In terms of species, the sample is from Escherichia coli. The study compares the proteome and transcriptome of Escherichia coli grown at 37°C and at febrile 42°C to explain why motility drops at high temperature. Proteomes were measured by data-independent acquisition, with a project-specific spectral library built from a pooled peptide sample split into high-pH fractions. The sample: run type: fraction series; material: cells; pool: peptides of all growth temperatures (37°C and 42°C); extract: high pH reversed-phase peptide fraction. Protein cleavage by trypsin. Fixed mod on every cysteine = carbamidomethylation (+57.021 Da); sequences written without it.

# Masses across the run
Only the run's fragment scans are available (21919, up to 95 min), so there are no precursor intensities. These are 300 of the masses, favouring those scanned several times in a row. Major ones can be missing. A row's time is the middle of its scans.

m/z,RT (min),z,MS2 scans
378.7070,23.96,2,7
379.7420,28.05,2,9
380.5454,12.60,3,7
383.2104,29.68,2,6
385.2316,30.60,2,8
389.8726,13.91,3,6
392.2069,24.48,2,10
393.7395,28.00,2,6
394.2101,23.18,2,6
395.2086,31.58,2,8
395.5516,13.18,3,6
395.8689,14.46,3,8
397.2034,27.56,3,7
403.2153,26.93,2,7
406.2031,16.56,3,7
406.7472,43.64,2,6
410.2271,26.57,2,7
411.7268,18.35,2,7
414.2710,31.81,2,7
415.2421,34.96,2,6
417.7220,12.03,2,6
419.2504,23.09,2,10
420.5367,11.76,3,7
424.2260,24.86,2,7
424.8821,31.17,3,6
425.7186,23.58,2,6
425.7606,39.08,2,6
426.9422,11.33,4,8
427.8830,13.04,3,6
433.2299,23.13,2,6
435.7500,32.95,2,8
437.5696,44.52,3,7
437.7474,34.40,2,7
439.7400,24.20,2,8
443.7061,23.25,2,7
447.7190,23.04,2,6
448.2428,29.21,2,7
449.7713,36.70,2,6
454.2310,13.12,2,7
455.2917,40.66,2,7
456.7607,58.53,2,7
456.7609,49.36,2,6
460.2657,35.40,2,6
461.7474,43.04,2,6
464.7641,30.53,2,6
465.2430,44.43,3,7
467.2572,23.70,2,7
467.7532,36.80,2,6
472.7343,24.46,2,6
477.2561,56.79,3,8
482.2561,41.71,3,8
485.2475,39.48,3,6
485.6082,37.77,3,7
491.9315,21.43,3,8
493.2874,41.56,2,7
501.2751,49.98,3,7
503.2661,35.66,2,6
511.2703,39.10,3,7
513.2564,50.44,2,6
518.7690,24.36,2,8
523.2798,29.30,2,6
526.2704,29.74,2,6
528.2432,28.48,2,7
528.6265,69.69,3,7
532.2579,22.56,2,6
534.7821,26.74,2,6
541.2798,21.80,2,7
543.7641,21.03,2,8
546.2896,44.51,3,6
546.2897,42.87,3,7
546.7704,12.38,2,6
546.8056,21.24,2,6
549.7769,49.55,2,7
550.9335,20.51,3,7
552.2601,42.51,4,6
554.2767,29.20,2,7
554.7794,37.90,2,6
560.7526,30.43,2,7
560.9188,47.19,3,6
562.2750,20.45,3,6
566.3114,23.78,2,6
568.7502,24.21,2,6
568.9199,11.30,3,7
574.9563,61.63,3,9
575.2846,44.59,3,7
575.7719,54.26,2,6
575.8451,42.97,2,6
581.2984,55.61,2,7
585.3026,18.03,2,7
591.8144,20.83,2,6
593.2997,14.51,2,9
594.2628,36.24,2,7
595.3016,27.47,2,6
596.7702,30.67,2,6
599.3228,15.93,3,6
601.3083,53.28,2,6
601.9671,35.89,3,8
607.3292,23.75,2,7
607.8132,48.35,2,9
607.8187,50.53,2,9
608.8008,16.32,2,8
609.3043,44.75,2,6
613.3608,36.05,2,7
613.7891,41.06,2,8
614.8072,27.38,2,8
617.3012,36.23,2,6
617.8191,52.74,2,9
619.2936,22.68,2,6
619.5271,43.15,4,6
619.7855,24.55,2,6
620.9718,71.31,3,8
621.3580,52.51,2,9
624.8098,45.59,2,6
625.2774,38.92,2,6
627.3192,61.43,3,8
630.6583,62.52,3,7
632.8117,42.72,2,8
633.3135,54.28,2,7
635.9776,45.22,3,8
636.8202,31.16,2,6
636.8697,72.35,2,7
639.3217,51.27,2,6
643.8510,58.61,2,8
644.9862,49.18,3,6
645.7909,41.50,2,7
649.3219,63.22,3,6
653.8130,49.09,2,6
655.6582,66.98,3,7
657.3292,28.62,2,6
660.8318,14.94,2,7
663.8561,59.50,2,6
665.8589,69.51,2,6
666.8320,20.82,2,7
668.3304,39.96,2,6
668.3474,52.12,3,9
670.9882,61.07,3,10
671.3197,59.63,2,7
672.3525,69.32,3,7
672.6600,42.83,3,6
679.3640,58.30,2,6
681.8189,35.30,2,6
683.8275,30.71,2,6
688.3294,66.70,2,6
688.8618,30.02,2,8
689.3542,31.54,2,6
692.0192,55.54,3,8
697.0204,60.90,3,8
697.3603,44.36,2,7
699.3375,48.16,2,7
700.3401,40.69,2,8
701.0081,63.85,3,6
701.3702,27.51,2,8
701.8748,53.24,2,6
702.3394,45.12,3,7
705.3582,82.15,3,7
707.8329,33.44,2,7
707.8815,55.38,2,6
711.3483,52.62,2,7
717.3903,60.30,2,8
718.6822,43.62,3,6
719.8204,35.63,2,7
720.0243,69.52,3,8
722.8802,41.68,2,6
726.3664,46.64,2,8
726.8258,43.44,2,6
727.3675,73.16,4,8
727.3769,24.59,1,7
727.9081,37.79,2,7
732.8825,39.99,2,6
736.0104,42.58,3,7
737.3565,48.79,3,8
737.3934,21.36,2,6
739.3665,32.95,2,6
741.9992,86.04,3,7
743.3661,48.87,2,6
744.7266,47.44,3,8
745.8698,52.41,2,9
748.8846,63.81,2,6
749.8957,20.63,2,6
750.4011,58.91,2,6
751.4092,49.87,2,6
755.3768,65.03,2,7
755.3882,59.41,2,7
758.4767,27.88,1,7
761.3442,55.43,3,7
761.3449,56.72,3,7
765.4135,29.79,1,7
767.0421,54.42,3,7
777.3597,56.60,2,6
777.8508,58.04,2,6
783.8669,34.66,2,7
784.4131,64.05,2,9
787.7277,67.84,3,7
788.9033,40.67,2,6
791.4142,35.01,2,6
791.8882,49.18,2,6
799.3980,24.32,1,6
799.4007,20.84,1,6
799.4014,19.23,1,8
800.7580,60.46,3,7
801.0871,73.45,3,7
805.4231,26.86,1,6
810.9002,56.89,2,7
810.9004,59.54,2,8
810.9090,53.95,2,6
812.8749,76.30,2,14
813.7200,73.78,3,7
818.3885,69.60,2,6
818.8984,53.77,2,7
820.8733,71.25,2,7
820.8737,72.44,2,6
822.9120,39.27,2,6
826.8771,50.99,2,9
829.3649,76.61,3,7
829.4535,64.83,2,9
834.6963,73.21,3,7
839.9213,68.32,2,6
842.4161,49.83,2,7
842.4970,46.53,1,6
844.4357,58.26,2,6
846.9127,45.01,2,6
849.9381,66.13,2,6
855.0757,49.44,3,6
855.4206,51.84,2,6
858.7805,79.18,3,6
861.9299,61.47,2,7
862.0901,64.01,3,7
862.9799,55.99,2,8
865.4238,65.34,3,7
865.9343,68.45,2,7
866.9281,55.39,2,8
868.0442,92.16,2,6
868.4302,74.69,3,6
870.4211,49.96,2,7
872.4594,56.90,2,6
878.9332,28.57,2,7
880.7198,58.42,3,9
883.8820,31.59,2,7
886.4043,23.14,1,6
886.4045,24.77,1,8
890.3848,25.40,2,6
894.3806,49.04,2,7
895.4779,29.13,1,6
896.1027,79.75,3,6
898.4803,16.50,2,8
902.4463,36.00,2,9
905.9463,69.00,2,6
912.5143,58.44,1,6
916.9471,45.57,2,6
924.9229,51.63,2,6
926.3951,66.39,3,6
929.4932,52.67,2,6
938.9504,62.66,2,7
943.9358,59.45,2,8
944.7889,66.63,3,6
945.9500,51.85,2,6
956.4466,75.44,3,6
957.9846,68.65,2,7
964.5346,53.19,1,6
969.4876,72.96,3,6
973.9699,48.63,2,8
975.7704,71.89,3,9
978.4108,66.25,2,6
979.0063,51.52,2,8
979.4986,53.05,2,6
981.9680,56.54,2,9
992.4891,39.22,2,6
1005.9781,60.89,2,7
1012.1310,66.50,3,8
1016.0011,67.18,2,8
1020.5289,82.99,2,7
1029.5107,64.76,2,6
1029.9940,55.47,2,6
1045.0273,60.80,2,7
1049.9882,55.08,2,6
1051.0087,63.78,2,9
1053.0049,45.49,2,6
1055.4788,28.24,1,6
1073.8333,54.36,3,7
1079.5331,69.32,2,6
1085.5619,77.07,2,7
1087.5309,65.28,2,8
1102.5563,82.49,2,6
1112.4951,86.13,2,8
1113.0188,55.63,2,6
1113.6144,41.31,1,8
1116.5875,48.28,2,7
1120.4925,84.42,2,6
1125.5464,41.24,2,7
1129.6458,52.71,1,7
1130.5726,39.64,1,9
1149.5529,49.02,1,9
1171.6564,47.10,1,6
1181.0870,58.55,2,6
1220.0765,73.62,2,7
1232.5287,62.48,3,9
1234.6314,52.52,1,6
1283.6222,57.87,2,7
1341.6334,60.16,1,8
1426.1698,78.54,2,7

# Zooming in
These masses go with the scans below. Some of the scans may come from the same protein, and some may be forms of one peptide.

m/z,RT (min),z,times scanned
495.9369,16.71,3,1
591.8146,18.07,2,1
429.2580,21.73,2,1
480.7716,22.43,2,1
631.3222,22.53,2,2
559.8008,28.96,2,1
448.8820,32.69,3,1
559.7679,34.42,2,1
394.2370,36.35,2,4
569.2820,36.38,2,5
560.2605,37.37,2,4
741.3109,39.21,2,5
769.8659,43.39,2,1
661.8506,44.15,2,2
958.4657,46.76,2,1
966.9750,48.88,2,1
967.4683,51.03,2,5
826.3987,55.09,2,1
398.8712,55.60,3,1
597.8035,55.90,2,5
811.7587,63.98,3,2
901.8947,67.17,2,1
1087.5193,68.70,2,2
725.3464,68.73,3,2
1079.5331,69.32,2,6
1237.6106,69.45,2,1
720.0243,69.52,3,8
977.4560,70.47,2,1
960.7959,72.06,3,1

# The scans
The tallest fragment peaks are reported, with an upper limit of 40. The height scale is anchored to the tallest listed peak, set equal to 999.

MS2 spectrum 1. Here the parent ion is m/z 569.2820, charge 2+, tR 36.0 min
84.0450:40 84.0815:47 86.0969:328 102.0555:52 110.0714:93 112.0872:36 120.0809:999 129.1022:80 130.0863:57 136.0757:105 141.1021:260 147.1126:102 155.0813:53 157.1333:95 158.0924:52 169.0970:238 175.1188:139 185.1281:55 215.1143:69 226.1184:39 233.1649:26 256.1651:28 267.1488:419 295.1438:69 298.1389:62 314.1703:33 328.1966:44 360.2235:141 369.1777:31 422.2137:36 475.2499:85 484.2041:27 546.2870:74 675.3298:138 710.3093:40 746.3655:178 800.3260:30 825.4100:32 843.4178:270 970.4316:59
Fragment matches: no assignments
Proposed peptide: unknown

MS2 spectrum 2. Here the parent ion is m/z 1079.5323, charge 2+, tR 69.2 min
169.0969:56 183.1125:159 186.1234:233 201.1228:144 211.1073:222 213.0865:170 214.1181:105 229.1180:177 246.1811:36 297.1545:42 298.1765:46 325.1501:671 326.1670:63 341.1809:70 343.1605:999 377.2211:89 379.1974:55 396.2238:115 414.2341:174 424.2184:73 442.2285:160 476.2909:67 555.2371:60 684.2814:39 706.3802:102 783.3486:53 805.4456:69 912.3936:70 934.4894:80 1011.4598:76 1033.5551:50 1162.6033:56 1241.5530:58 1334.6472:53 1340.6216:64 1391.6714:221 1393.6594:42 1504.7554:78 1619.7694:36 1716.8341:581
Fragment matches: 246.1811: y2+; 377.2211: y3+; 476.2909: y4+; 706.3802: y6+; 805.4456: y7+; 934.4894: y8+; 1033.5551: y9+; 1162.6033: y10+; 1334.6472: y12+; 1391.6714: y13+; 1504.7554: y14+; 1619.7694: y15+; 1716.8341: y16+; 229.1180: b2+; 343.1605: b3+; 442.2285: b4+; 211.1073: b2-H2O+; 325.1501: b3-H2O+; 424.2184: b4-H2O+; 201.1228: a2+; 414.2341: a4+; 186.1234: int(VN-CO); 213.0865: int(PD); 214.1181: int(VN); 555.2371: int(PDIGGD)
Proposed peptide: EVNVPDIGGDEVEVTEVMVK (high)

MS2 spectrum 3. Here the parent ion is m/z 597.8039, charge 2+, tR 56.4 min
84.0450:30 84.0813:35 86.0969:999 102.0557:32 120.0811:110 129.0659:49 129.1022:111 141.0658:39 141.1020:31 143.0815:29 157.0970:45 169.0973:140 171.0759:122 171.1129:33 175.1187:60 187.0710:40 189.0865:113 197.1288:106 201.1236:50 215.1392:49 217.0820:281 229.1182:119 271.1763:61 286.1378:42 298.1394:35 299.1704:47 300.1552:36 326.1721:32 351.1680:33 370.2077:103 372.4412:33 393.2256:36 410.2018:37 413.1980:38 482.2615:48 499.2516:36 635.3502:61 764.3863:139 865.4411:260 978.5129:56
Fragment matches: 175.1187: y1+; 393.2256: y3+; 635.3502: y5+; 764.3863: y6+; 865.4411: y7+; 978.5129: y8+; 217.0820: b2+; 413.1980: b4-H2O+; 189.0865: a2+; 197.1288: int(IT-H2O); 201.1236: int(DI-CO); 215.1392: int(IT); 229.1182: int(DI); 84.0450: Imm-E-H2O; 86.0969: Imm-L/I; 102.0557: Imm-E; 120.0811: Imm-F
Proposed peptide: TDITELEAFR (high)

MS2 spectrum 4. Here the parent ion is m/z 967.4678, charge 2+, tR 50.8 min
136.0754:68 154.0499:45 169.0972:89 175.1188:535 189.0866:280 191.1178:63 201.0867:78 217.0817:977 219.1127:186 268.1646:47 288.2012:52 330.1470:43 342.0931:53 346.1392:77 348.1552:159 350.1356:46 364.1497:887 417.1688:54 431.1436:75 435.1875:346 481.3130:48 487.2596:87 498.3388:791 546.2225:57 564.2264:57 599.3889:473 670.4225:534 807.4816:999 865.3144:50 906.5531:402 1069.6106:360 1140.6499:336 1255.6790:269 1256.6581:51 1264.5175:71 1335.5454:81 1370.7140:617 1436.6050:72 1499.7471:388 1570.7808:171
Fragment matches: 175.1188: y1+; 288.2012: y2+; 498.3388: y4+; 599.3889: y5+; 670.4225: y6+; 807.4816: y7+; 906.5531: y8+; 1069.6106: y9+; 1140.6499: y10+; 1255.6790: y11+; 1370.7140: y12+; 1499.7471: y13+; 1570.7808: y14+; 217.0817: b2+; 364.1497: b3+; 435.1875: b4+; 564.2264: b5+; 865.3144: b8+; 1264.5175: b11+; 1335.5454: b12+; 1436.6050: b13+; 481.3130: y4-NH3+; 346.1392: b3-H2O+; 546.2225: b5-H2O+; 189.0866: a2+; 191.1178: int(FA-CO); 201.0867: int(AE); 219.1127: int(FA); 330.1470: int(EFA-H2O); 348.1552: int(EFA); 350.1356: int(DAY); 431.1436: int(AEN[Deamidated]D); 136.0754: Imm-Y
Proposed peptide: SEFAEN[Deamidated]DAYVHATPLIR (high)

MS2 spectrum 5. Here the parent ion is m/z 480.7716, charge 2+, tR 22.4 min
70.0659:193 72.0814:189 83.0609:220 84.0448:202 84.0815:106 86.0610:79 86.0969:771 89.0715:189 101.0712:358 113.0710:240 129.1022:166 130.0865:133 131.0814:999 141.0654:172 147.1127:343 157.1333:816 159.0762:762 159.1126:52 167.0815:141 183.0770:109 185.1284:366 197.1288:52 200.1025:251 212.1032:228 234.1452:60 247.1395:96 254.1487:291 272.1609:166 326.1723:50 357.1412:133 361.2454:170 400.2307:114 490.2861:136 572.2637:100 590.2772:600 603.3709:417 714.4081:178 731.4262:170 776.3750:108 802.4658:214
Fragment matches: 147.1127: y1+; 361.2454: y3+; 490.2861: y4+; 603.3709: y5+; 731.4262: y6+; 802.4658: y7+; 159.0762: b2+; 129.1022: y1-H2O+; 130.0865: y1-NH3+; 714.4081: y6-NH3+; 141.0654: b2-H2O+; 212.1032: b3-H2O+; 131.0814: a2+; 200.1025: int(AQ); 84.0448: Imm-E-H2O; 84.0815: Imm-K-NH3; 86.0969: Imm-L/I; 101.0712: Imm-Q
Proposed peptide: ASAQLETIK (high)

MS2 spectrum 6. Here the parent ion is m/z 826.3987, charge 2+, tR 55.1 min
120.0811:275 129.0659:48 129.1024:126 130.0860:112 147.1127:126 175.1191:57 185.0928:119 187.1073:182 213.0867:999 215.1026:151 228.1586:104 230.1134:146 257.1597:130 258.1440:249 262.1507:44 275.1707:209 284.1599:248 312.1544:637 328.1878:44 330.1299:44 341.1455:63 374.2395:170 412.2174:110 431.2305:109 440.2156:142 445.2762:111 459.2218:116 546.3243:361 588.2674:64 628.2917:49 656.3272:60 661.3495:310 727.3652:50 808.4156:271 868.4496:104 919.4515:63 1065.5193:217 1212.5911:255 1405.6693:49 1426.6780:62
Fragment matches: 147.1127: y1+; 275.1707: y2+; 374.2395: y3+; 445.2762: y4+; 546.3243: y5+; 661.3495: y6+; 808.4156: y7+; 1065.5193: y9+; 1212.5911: y10+; 656.3272: y11++; 1426.6780: y12+; 129.0659: b2+; 341.1455: b4+; 440.2156: b5+; 129.1024: y1-H2O+; 130.0860: y1-NH3+; 257.1597: y2-H2O+; 258.1440: y2-NH3+; 919.4515: y8-NH3+; 412.2174: a5+; 185.0928: int(PD-CO); 187.1073: int(DV-CO); 213.0867: int(PD); 215.1026: int(DV); 312.1544: int(PDV); 459.2218: int(PDVF); 588.2674: int(PDVFE); 120.0811: Imm-F
Proposed peptide: GAPDVFEQFN[Deamidated]TAVQK (high)

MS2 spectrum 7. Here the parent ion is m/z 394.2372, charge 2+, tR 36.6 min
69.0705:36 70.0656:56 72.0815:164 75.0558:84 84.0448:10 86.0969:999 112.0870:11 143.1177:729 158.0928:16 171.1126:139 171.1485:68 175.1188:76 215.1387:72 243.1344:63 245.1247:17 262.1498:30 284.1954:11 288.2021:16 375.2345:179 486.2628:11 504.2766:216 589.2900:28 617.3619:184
Fragment matches: 175.1188: y1+; 262.1498: y2+; 375.2345: y3+; 504.2766: y4+; 617.3619: y5+; 171.1126: b2+; 284.1954: b3+; 158.0928: y1-NH3+; 245.1247: y2-NH3+; 486.2628: y4-H2O+; 143.1177: a2+; 215.1387: int(IE-CO); 243.1344: int(IE); 84.0448: Imm-E-H2O; 86.0969: Imm-L/I; 112.0870: Imm-R-NH3
Proposed peptide: GIIELSR (low); or GILELSR (low)

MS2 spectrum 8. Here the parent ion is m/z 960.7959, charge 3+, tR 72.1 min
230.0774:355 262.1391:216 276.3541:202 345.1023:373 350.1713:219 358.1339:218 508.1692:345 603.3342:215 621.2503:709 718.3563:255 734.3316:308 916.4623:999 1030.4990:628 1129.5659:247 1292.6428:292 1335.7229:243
Fragment matches: 262.1391: y2+; 603.3342: y5+; 718.3563: y6+; 916.4623: y8+; 1030.4990: y9+; 1129.5659: y10+; 1292.6428: y11+; 230.0774: b2+; 345.1023: b3+; 508.1692: b4+; 621.2503: b5+; 734.3316: b6+; 358.1339: int(NN[Deamidated]Q)
Proposed peptide: NDDYLILDAVNN[Deamidated]QVYVNPTN[Deamidated]EVIDK (low); or NDDYLILDAVN[Deamidated]NQVYVNPTN[Deamidated]EVIDK (low); or NDDYLILDAVNNQ[Deamidated]VYVNPTN[Deamidated]EVIDK (very low)

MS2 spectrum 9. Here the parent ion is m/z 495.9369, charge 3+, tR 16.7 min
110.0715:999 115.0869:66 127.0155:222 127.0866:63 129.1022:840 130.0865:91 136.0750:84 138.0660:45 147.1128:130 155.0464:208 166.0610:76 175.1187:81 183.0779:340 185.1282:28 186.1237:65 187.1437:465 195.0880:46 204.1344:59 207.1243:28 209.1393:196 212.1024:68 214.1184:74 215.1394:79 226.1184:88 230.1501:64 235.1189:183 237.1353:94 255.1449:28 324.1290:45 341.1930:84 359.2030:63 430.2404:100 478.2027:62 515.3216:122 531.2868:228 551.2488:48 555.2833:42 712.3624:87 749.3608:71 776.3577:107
Fragment matches: 175.1187: y1+; 359.2030: y3+; 430.2404: y4+; 531.2868: y5+; 230.1501: b2+; 515.3216: b5+; 255.1449: y2-NH3+; 341.1930: y3-H2O+
Proposed peptide: KTTLAPNTQTASPR (fairly high)

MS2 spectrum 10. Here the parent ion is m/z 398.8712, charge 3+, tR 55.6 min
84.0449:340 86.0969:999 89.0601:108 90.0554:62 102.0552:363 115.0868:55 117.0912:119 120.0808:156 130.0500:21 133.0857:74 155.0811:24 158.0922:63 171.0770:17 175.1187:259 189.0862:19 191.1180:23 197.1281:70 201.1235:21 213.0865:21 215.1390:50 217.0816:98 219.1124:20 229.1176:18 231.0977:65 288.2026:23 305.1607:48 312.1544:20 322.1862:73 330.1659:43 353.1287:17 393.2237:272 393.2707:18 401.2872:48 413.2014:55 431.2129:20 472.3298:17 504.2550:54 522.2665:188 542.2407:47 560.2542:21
The same neutral mass as scan 3, at another charge. The peaks in common include scan 3's b2+, y1+ and y3+.
Fragment matches: 175.1187: y1+; 322.1862: y2+; 393.2237: y3+; 522.2665: y4+; 217.0816: b2+; 330.1659: b3+; 431.2129: b4+; 560.2542: b5+; 158.0922: y1-NH3+; 305.1607: y2-NH3+; 504.2550: y4-H2O+; 312.1544: b3-H2O+; 413.2014: b4-H2O+; 542.2407: b5-H2O+; 189.0862: a2+; 191.1180: int(AF-CO); 197.1281: int(IT-H2O); 201.1235: int(DI-CO); 213.0865: int(TE-H2O); 215.1390: int(IT); 219.1124: int(AF); 229.1176: int(DI); 231.0977: int(TE); 84.0449: Imm-E-H2O; 86.0969: Imm-L/I; 102.0552: Imm-E; 120.0808: Imm-F
Proposed peptide: TDITELEAFR (high)

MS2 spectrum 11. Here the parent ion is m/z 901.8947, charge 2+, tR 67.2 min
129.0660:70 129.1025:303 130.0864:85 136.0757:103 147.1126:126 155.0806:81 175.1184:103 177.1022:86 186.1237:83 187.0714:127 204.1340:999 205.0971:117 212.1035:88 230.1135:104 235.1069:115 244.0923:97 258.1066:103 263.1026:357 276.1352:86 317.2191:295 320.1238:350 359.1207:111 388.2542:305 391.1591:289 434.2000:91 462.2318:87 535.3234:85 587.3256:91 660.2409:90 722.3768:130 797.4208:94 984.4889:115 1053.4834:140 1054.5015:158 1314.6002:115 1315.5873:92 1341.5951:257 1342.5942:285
Fragment matches: no assignments
Proposed peptide: none found

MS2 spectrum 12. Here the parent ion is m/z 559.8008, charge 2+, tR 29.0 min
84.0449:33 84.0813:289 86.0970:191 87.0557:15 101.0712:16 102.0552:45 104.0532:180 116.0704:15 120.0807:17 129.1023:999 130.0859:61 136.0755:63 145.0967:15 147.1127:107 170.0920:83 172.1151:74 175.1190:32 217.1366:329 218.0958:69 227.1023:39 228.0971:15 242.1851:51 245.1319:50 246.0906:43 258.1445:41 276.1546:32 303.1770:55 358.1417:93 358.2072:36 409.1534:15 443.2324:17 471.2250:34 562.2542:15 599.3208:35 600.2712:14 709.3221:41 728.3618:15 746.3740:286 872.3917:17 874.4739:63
Fragment matches: 147.1127: y1+; 276.1546: y2+; 746.3740: y6+; 874.4739: y7+; 245.1319: b2+; 599.3208: b5+; 129.1023: y1-H2O+; 130.0859: y1-NH3+; 258.1445: y2-H2O+; 728.3618: y6-H2O+; 217.1366: a2+; 358.1417: int(PEM); 471.2250: int(PEMI); 600.2712: int(PEMIE); 84.0449: Imm-E-H2O; 84.0813: Imm-K-NH3; 86.0970: Imm-L/I; 102.0552: Imm-E; 104.0532: Imm-M
Proposed peptide: MLKPEMIEK (high)

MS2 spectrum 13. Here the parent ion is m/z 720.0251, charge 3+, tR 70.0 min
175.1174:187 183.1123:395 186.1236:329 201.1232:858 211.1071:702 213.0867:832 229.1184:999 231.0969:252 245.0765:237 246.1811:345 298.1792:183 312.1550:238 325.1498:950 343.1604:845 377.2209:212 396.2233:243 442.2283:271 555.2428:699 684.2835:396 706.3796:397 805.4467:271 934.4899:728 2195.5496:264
The same neutral mass as scan 2, in a different charge state. Recurring here: that scan's b2+, b3+, b4+, y2+, y3+, y6+, y7+ and y8+.
Fragment matches: 246.1811: y2+; 377.2209: y3+; 706.3796: y6+; 805.4467: y7+; 934.4899: y8+; 229.1184: b2+; 343.1604: b3+; 442.2283: b4+; 211.1071: b2-H2O+; 325.1498: b3-H2O+; 201.1232: a2+; 213.0867: int(PD); 231.0969: int(TE); 245.0765: int(DE); 312.1550: int(VPD); 555.2428: int(PDIGGD)
Proposed peptide: EVNVPDIGGDEVEVTEVMVK (fairly high)

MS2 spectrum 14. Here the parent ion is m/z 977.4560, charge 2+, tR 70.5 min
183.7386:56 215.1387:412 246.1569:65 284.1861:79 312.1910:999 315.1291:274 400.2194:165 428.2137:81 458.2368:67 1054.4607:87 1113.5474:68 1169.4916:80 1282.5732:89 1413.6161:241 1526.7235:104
Fragment matches: 1054.4607: y8+; 1169.4916: y9+; 1282.5732: y10+; 1413.6161: y11+; 315.1291: b4+; 428.2137: b5+; 400.2194: a5+
Proposed peptide: AGADIIMLDNFETEQMR (fairly high)

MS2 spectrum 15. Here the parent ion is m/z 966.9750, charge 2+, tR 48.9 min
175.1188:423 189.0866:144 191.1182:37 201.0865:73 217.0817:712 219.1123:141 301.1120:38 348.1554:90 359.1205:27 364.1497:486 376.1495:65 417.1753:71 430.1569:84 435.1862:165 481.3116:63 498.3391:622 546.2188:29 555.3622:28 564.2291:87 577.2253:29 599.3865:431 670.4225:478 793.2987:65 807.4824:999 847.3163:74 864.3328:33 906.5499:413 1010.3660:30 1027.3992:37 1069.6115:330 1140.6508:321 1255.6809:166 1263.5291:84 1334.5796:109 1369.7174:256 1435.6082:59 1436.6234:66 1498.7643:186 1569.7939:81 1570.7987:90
Against scan 4, this peptide measures about 0.99 Da lighter. The peaks in common include that scan's y4+, y5+, y6+, y7+, y8+, y9+, y10+ and y11+. Shifted by that mass: scan 4's b8+ to 864.3328, b11+ to 1263.5291, b13+ to 1435.6082, y12+ to 1369.7174, y13+ to 1498.7643.
Fragment matches: 175.1188: y1+; 498.3391: y4+; 599.3865: y5+; 670.4225: y6+; 807.4824: y7+; 906.5499: y8+; 1069.6115: y9+; 1140.6508: y10+; 1255.6809: y11+; 1369.7174: y12+; 1498.7643: y13+; 1569.7939: y14+; 217.0817: b2+; 364.1497: b3+; 435.1862: b4+; 564.2291: b5+; 793.2987: b7+; 864.3328: b8+; 1027.3992: b9+; 1263.5291: b11+; 1435.6082: b13+; 481.3116: y4-NH3+; 417.1753: b4-H2O+; 546.2188: b5-H2O+; 847.3163: b8-NH3+; 1010.3660: b9-NH3+; 189.0866: a2+; 191.1182: int(FA-CO); 201.0865: int(AE); 219.1123: int(FA); 301.1120: int(NDA); 348.1554: int(EFA); 359.1205: int(END); 430.1569: int(AEND); 1436.6234: b13+ iso1; 1570.7987: y14+ iso1
Proposed peptide: SEFAENDAYVHATPLIR (high)

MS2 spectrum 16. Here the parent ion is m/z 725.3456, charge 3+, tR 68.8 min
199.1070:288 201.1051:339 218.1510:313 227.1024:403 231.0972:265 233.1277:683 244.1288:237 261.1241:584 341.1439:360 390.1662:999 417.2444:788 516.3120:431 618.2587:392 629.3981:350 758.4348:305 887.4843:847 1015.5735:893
Fragment matches: 218.1510: y2+; 417.2444: y4+; 516.3120: y5+; 629.3981: y6+; 758.4348: y7+; 887.4843: y8+; 231.0972: b2+; 341.1439: int(PEN); 390.1662: int(PYE); 618.2587: int(PYEPM)
Proposed peptide: ETPYEPMPENVEEIVAQAK (fairly high)

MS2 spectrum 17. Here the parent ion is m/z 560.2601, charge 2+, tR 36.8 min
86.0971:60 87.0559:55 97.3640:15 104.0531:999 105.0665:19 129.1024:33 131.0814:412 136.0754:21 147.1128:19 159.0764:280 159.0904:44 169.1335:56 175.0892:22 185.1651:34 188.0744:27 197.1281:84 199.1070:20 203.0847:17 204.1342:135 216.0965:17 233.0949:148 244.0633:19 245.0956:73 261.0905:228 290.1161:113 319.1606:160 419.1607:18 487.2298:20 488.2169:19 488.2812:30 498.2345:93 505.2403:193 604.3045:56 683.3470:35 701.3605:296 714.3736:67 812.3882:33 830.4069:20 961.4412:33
Fragment matches: 147.1128: y1+; 204.1342: y2+; 319.1606: y3+; 505.2403: y4+; 604.3045: y5+; 701.3605: y6+; 830.4069: y7+; 961.4412: y8+; 159.0764: b2+; 290.1161: b3+; 419.1607: b4+; 129.1024: y1-H2O+; 487.2298: y4-H2O+; 488.2169: y4-NH3+; 812.3882: y7-H2O+; 131.0814: a2+; 169.1335: int(PV-CO); 175.0892: int(AM-CO); 197.1281: int(PV); 203.0847: int(AM); 233.0949: int(ME-CO); 261.0905: int(ME); 498.2345: int(PVWN[Deamidated]); 104.0531: Imm-M; 159.0904: Imm-W
Proposed peptide: SAMEPVWN[Deamidated]GK (high)

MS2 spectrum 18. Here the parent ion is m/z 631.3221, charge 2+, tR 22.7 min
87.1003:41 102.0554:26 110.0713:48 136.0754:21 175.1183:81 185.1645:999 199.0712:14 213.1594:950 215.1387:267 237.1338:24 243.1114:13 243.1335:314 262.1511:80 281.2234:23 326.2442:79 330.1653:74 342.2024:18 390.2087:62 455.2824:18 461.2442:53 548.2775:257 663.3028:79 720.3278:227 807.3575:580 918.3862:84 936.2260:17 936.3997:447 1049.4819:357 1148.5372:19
Fragment matches: 175.1183: y1+; 262.1511: y2+; 390.2087: y3+; 461.2442: y4+; 548.2775: y5+; 663.3028: y6+; 720.3278: y7+; 807.3575: y8+; 936.3997: y9+; 1049.4819: y10+; 213.1594: b2+; 326.2442: b3+; 455.2824: b4+; 918.3862: y9-H2O+; 185.1645: a2+; 215.1387: int(IE-CO); 243.1335: int(IE); 330.1653: int(IES); 342.2024: int(VIE); 102.0554: Imm-E
Proposed peptide: LVIESGDSAQSR (high)

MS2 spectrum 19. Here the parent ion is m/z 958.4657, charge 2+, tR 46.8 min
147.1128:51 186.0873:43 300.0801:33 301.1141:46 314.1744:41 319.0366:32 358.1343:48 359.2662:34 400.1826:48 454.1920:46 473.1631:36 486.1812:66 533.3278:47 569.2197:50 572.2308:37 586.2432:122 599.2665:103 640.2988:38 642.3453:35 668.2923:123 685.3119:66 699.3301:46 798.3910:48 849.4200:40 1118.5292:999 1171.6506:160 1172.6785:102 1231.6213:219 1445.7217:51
Fragment matches: 147.1128: y1+; 359.2662: y3+; 533.3278: y5+; 849.4200: y8+; 1118.5292: y11+; 1231.6213: y12+; 1445.7217: y14+; 400.1826: b4+; 586.2432: b6+; 685.3119: b7+; 798.3910: b8+; 454.1920: b5-NH3+; 569.2197: b6-NH3+; 668.2923: b7-NH3+; 186.0873: int(NA); 301.1141: int(DNA); 358.1343: int(GDNA)
Proposed peptide: LGDNADVIPGDSNDSSVLK (high)

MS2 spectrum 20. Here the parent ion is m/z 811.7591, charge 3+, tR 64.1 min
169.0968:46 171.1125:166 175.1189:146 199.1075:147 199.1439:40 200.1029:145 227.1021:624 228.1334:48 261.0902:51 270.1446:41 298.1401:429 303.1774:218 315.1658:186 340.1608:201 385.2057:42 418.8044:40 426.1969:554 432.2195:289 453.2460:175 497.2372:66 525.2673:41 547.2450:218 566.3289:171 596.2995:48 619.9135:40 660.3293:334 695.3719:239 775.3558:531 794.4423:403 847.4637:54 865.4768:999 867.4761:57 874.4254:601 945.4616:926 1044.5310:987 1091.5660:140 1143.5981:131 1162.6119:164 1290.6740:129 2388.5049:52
Fragment matches: 175.1189: y1+; 303.1774: y2+; 432.2195: y3+; 547.2450: y4+; 660.3293: y5+; 775.3558: y6+; 874.4254: y7+; 945.4616: y8+; 1044.5310: y9+; 1143.5981: y10+; 340.1608: b3+; 453.2460: b4+; 566.3289: b5+; 695.3719: b6+; 794.4423: b7+; 865.4768: b8+; 1091.5660: b10+; 1162.6119: b11+; 1290.6740: b12+; 847.4637: b8-H2O+; 169.0968: int(AP); 171.1125: int(VA); 199.1075: int(PE-CO); 199.1439: int(VV); 200.1029: int(AQ); 227.1021: int(PE); 228.1334: int(QV); 298.1401: int(APE); 385.2057: int(VAVD); 426.1969: int(PEAQ); 525.2673: int(PEAQV)
Proposed peptide: TTHILEVAPEAQVVAVDIDEQR (high)

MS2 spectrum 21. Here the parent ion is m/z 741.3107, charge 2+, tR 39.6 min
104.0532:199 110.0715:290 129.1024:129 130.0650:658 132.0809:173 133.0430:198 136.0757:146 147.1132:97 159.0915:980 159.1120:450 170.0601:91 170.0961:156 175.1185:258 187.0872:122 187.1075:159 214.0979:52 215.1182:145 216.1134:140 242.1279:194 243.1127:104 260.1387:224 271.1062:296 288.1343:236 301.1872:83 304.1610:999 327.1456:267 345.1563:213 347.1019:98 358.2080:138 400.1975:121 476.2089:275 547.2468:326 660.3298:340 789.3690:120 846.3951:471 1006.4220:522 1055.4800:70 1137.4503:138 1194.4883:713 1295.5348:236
Fragment matches: 175.1185: y1+; 304.1610: y2+; 476.2089: y4+; 547.2468: y5+; 660.3298: y6+; 789.3690: y7+; 846.3951: y8+; 1194.4883: y11+; 1295.5348: y12+; 288.1343: b2+; 345.1563: b3+; 1006.4220: b9+; 327.1456: b3-H2O+; 260.1387: a2+; 347.1019: int(CGE); 104.0532: Imm-M; 133.0430: Imm-C(cam); 159.0915: Imm-W
Proposed peptide: WTGMCGELAGDER (high)

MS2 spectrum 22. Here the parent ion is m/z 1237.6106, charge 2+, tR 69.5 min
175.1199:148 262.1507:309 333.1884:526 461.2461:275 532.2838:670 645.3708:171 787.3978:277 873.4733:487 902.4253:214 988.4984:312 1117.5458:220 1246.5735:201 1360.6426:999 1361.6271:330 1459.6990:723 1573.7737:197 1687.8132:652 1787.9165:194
Fragment matches: no assignments
Proposed peptide: no reliable match

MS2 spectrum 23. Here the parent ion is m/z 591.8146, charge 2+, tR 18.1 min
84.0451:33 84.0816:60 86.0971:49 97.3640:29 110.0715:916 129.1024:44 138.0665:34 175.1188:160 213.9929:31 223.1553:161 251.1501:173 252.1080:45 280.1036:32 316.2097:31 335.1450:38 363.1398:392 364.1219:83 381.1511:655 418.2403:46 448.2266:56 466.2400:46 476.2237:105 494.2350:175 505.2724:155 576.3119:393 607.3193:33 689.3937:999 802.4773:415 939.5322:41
Fragment matches: 175.1188: y1+; 418.2403: y4+; 505.2724: y5+; 576.3119: y6+; 689.3937: y7+; 802.4773: y8+; 939.5322: y9+; 381.1511: b3+; 494.2350: b4+; 607.3193: b5+; 363.1398: b3-H2O+; 364.1219: b3-NH3+; 476.2237: b4-H2O+; 466.2400: a4+; 223.1553: int(HI-CO); 251.1501: int(HI); 252.1080: int(NH); 84.0451: Imm-E-H2O; 86.0971: Imm-L/I; 110.0715: Imm-H
Proposed peptide: ENHIIASGSVR (high)

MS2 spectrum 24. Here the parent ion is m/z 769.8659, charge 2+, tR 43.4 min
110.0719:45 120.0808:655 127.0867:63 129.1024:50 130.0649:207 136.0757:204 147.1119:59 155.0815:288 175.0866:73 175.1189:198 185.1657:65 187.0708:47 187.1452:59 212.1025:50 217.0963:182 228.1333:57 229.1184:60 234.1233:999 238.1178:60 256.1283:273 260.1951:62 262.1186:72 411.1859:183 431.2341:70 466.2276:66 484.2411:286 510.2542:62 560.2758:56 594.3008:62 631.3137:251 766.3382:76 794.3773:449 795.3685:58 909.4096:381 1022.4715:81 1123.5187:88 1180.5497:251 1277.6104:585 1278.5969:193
Fragment matches: 175.1189: y1+; 431.2341: y3+; 560.2758: y4+; 631.3137: y5+; 794.3773: y6+; 909.4096: y7+; 1022.4715: y8+; 1123.5187: y9+; 1180.5497: y10+; 1277.6104: y11+; 262.1186: b2+; 234.1233: a2+; 127.0867: int(PG-CO); 155.0815: int(PG); 229.1184: int(LD); 238.1178: int(PGT-H2O); 256.1283: int(PGT); 484.2411: int(PGTLD); 120.0808: Imm-F; 136.0757: Imm-Y
Proposed peptide: NFPGTLDYAEQQR (high)

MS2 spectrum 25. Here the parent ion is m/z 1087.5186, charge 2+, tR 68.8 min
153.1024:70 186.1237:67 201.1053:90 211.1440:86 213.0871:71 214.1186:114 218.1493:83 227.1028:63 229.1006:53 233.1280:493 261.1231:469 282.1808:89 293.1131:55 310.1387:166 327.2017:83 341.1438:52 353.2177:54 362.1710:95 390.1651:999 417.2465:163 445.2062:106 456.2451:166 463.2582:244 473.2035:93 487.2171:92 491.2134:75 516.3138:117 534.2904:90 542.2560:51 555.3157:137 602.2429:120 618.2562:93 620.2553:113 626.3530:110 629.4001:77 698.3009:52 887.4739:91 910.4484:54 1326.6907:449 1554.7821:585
The same neutral mass as scan 16, in a different charge state and at about the same time. Shared peaks include that scan's y2+, y4+, y5+ and y6+.
Fragment matches: 218.1493: y2+; 417.2465: y4+; 516.3138: y5+; 629.4001: y6+; 1326.6907: y12+; 1554.7821: y14+; 491.2134: b4+; 620.2553: b5+; 213.0871: b2-H2O+; 310.1387: b3-H2O+; 473.2035: b4-H2O+; 602.2429: b5-H2O+; 341.1438: int(PEN); 362.1710: int(TPY); 390.1651: int(PYE); 487.2171: int(PYEP); 618.2562: int(PYEPM); 698.3009: int(PENVEE)
Proposed peptide: ETPYEPMPENVEEIVAQAK (fairly high)

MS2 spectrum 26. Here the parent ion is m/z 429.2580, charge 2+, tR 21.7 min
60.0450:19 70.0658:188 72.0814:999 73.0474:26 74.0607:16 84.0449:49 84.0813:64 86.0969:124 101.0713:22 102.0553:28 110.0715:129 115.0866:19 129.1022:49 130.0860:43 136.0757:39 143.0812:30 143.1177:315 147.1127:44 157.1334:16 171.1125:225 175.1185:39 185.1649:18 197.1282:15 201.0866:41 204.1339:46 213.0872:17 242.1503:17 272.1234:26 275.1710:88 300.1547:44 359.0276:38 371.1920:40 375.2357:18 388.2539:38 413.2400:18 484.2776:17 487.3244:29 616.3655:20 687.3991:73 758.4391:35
Fragment matches: 147.1127: y1+; 616.3655: y5+; 687.3991: y6+; 171.1125: b2+; 242.1503: b3+; 484.2776: b5+; 129.1022: y1-H2O+; 130.0860: y1-NH3+; 143.1177: a2+; 413.2400: int(VAIE); 72.0814: Imm-V; 84.0449: Imm-E-H2O; 84.0813: Imm-K-NH3; 86.0969: Imm-L/I; 102.0553: Imm-E
Proposed peptide: AVAIENLK (very low); or LGAENLLK (very low)

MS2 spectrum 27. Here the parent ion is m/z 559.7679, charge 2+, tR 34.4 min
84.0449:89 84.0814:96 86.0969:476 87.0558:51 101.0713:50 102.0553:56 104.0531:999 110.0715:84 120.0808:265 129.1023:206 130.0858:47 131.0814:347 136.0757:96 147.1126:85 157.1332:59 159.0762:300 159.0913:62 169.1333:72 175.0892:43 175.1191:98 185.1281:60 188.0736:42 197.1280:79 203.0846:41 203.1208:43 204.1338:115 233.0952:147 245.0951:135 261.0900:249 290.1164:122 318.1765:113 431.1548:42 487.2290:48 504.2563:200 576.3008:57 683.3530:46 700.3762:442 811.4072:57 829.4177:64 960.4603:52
Relative to scan 17, this peptide measures about 0.98 Da lighter. The peaks in common include scan 17's b2+, b3+, y1+ and y2+. Shifted by that mass: scan 17's y3+ to 318.1765, y4+ to 504.2563, y6+ to 700.3762, y7+ to 829.4177, y8+ to 960.4603.
Fragment matches: 147.1126: y1+; 204.1338: y2+; 318.1765: y3+; 504.2563: y4+; 700.3762: y6+; 829.4177: y7+; 960.4603: y8+; 159.0762: b2+; 290.1164: b3+; 129.1023: y1-H2O+; 130.0858: y1-NH3+; 487.2290: y4-NH3+; 683.3530: y6-NH3+; 811.4072: y7-H2O+; 131.0814: a2+; 169.1333: int(PV-CO); 175.0892: int(AM-CO); 197.1280: int(PV); 203.0846: int(AM); 233.0952: int(ME-CO); 261.0900: int(ME); 84.0449: Imm-E-H2O; 84.0814: Imm-K-NH3; 87.0558: Imm-N; 102.0553: Imm-E; 104.0531: Imm-M; 159.0913: Imm-W
Proposed peptide: SAMEPVWNGK (high)

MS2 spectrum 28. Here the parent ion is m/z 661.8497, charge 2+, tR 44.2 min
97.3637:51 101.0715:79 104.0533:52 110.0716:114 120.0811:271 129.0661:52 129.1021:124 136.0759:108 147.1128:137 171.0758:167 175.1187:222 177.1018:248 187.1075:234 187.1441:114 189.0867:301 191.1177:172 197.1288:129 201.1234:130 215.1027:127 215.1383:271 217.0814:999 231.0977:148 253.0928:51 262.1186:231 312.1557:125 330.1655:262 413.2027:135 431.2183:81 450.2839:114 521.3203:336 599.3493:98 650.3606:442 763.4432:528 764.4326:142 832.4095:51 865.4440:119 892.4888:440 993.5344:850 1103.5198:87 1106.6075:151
Relative to scan 3, this peptide measures about 128.09 Da heavier. The peaks in common include that scan's b2+. Shifted by that mass: that scan's y3+ to 521.3203 (y4+ here), y5+ to 763.4432 (y6+ here), y6+ to 892.4888 (y7+ here), y7+ to 993.5344 (y8+ here).
Fragment matches: 147.1128: y1+; 450.2839: y3+; 521.3203: y4+; 650.3606: y5+; 763.4432: y6+; 892.4888: y7+; 993.5344: y8+; 217.0814: b2+; 330.1655: b3+; 431.2183: b4+; 129.1021: y1-H2O+; 312.1557: b3-H2O+; 413.2027: b4-H2O+; 189.0867: a2+; 187.1441: int(IT-CO); 197.1288: int(IT-H2O); 215.1383: int(IT); 231.0977: int(TE); 120.0811: Imm-F
Proposed peptide: TDITELEAFRK (high)

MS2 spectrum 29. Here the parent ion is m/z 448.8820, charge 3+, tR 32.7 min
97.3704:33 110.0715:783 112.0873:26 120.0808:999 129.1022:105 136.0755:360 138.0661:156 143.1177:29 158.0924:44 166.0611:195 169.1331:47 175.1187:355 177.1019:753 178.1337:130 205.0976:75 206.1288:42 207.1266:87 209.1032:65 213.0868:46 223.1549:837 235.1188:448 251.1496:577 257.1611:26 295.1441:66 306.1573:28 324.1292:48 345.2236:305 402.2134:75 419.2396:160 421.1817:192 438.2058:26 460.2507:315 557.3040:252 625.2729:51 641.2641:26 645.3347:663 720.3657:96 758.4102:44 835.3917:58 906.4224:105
Fragment matches: 175.1187: y1+; 345.2236: y3+; 460.2507: y4+; 557.3040: y5+; 720.3657: y6+; 835.3917: y7+; 906.4224: y8+; 205.0976: b2+; 625.2729: b6+; 158.0924: y1-NH3+; 257.1611: y2-NH3+; 177.1019: a2+; 209.1032: int(HA); 213.0868: int(PD); 235.1188: int(PH); 306.1573: int(PHA); 324.1292: int(HAD); 421.1817: int(PHAD); 110.0715: Imm-H; 112.0873: Imm-R-NH3; 120.0808: Imm-F; 136.0755: Imm-Y
Proposed peptide: GFPHADYPDAVR (high)

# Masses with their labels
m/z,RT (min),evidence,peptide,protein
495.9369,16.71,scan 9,KTTLAPNTQTASPR,lacI
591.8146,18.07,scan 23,ENHIIASGSVR,nadC
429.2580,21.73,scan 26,AVAIENLK (only a guess),"pfkA, if the peptide is right"
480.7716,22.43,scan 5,ASAQLETIK,ptsI
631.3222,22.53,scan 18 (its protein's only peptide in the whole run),LVIESGDSAQSR,ynfB (rests on one peptide)
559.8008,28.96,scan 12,MLKPEMIEK,ftnA
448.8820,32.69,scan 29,GFPHADYPDAVR,rsmB
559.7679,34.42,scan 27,SAMEPVWNGK,aceF
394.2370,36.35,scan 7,GIIELSR (I or L uncertain),aceF (or a close relative)
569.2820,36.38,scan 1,unassigned,-
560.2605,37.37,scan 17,SAMEPVWN[Deamidated]GK,aceF
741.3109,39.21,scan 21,WTGMCGELAGDER,ptsI
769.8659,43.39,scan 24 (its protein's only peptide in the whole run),NFPGTLDYAEQQR,sbcB (rests on one peptide)
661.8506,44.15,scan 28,TDITELEAFRK,aceF
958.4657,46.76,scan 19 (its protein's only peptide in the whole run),LGDNADVIPGDSNDSSVLK,kch (rests on one peptide)
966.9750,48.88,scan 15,SEFAENDAYVHATPLIR,aceF
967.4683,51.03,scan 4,SEFAEN[Deamidated]DAYVHATPLIR,aceF
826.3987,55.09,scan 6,GAPDVFEQFN[Deamidated]TAVQK,lrp
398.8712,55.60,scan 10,TDITELEAFR,aceF
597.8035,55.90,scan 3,TDITELEAFR,aceF
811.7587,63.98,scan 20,TTHILEVAPEAQVVAVDIDEQR,rsmB
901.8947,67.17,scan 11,unassigned,-
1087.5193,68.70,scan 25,ETPYEPMPENVEEIVAQAK,cstA
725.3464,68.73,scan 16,ETPYEPMPENVEEIVAQAK,cstA
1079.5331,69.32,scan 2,EVNVPDIGGDEVEVTEVMVK,aceF
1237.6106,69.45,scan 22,unassigned,-
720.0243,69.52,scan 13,EVNVPDIGGDEVEVTEVMVK,aceF
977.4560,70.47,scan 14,AGADIIMLDNFETEQMR,nadC
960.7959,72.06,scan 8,NDDYLILDAVNN[Deamidated]QVYVNPTN[Deamidated]EVIDK (site uncertain),ptsI

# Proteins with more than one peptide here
- Scans 2, 3, 4, 7, 10, 13, 15, 17, 27 and 28: 6 peptides of Dihydrolipoyllysine-residue acetyltransferase component of pyruvate dehydrogenase complex (aceF, P06959). These scans cover residues 208-227, 318-334, 432-442, 518-524 and 578-587 of its 630 residues. 1 of the peptides could also come from a close relative.
- Scans 5, 8 and 21: 3 peptides of Phosphoenolpyruvate-protein phosphotransferase (ptsI, P08839). These scans cover residues 50-58, 214-238 and 498-510 of its 575 residues.
- Scans 14 and 23: 2 peptides of Nicotinate-nucleotide pyrophosphorylase [carboxylating] (nadC, P30011). These scans cover residues 187-197 and 228-244 of its 297 residues.
- Scans 20 and 29: 2 peptides of Ribosomal RNA small subunit methyltransferase B (rsmB, Q8XEE5). These scans cover residues 199-210 and 261-282 of its 429 residues.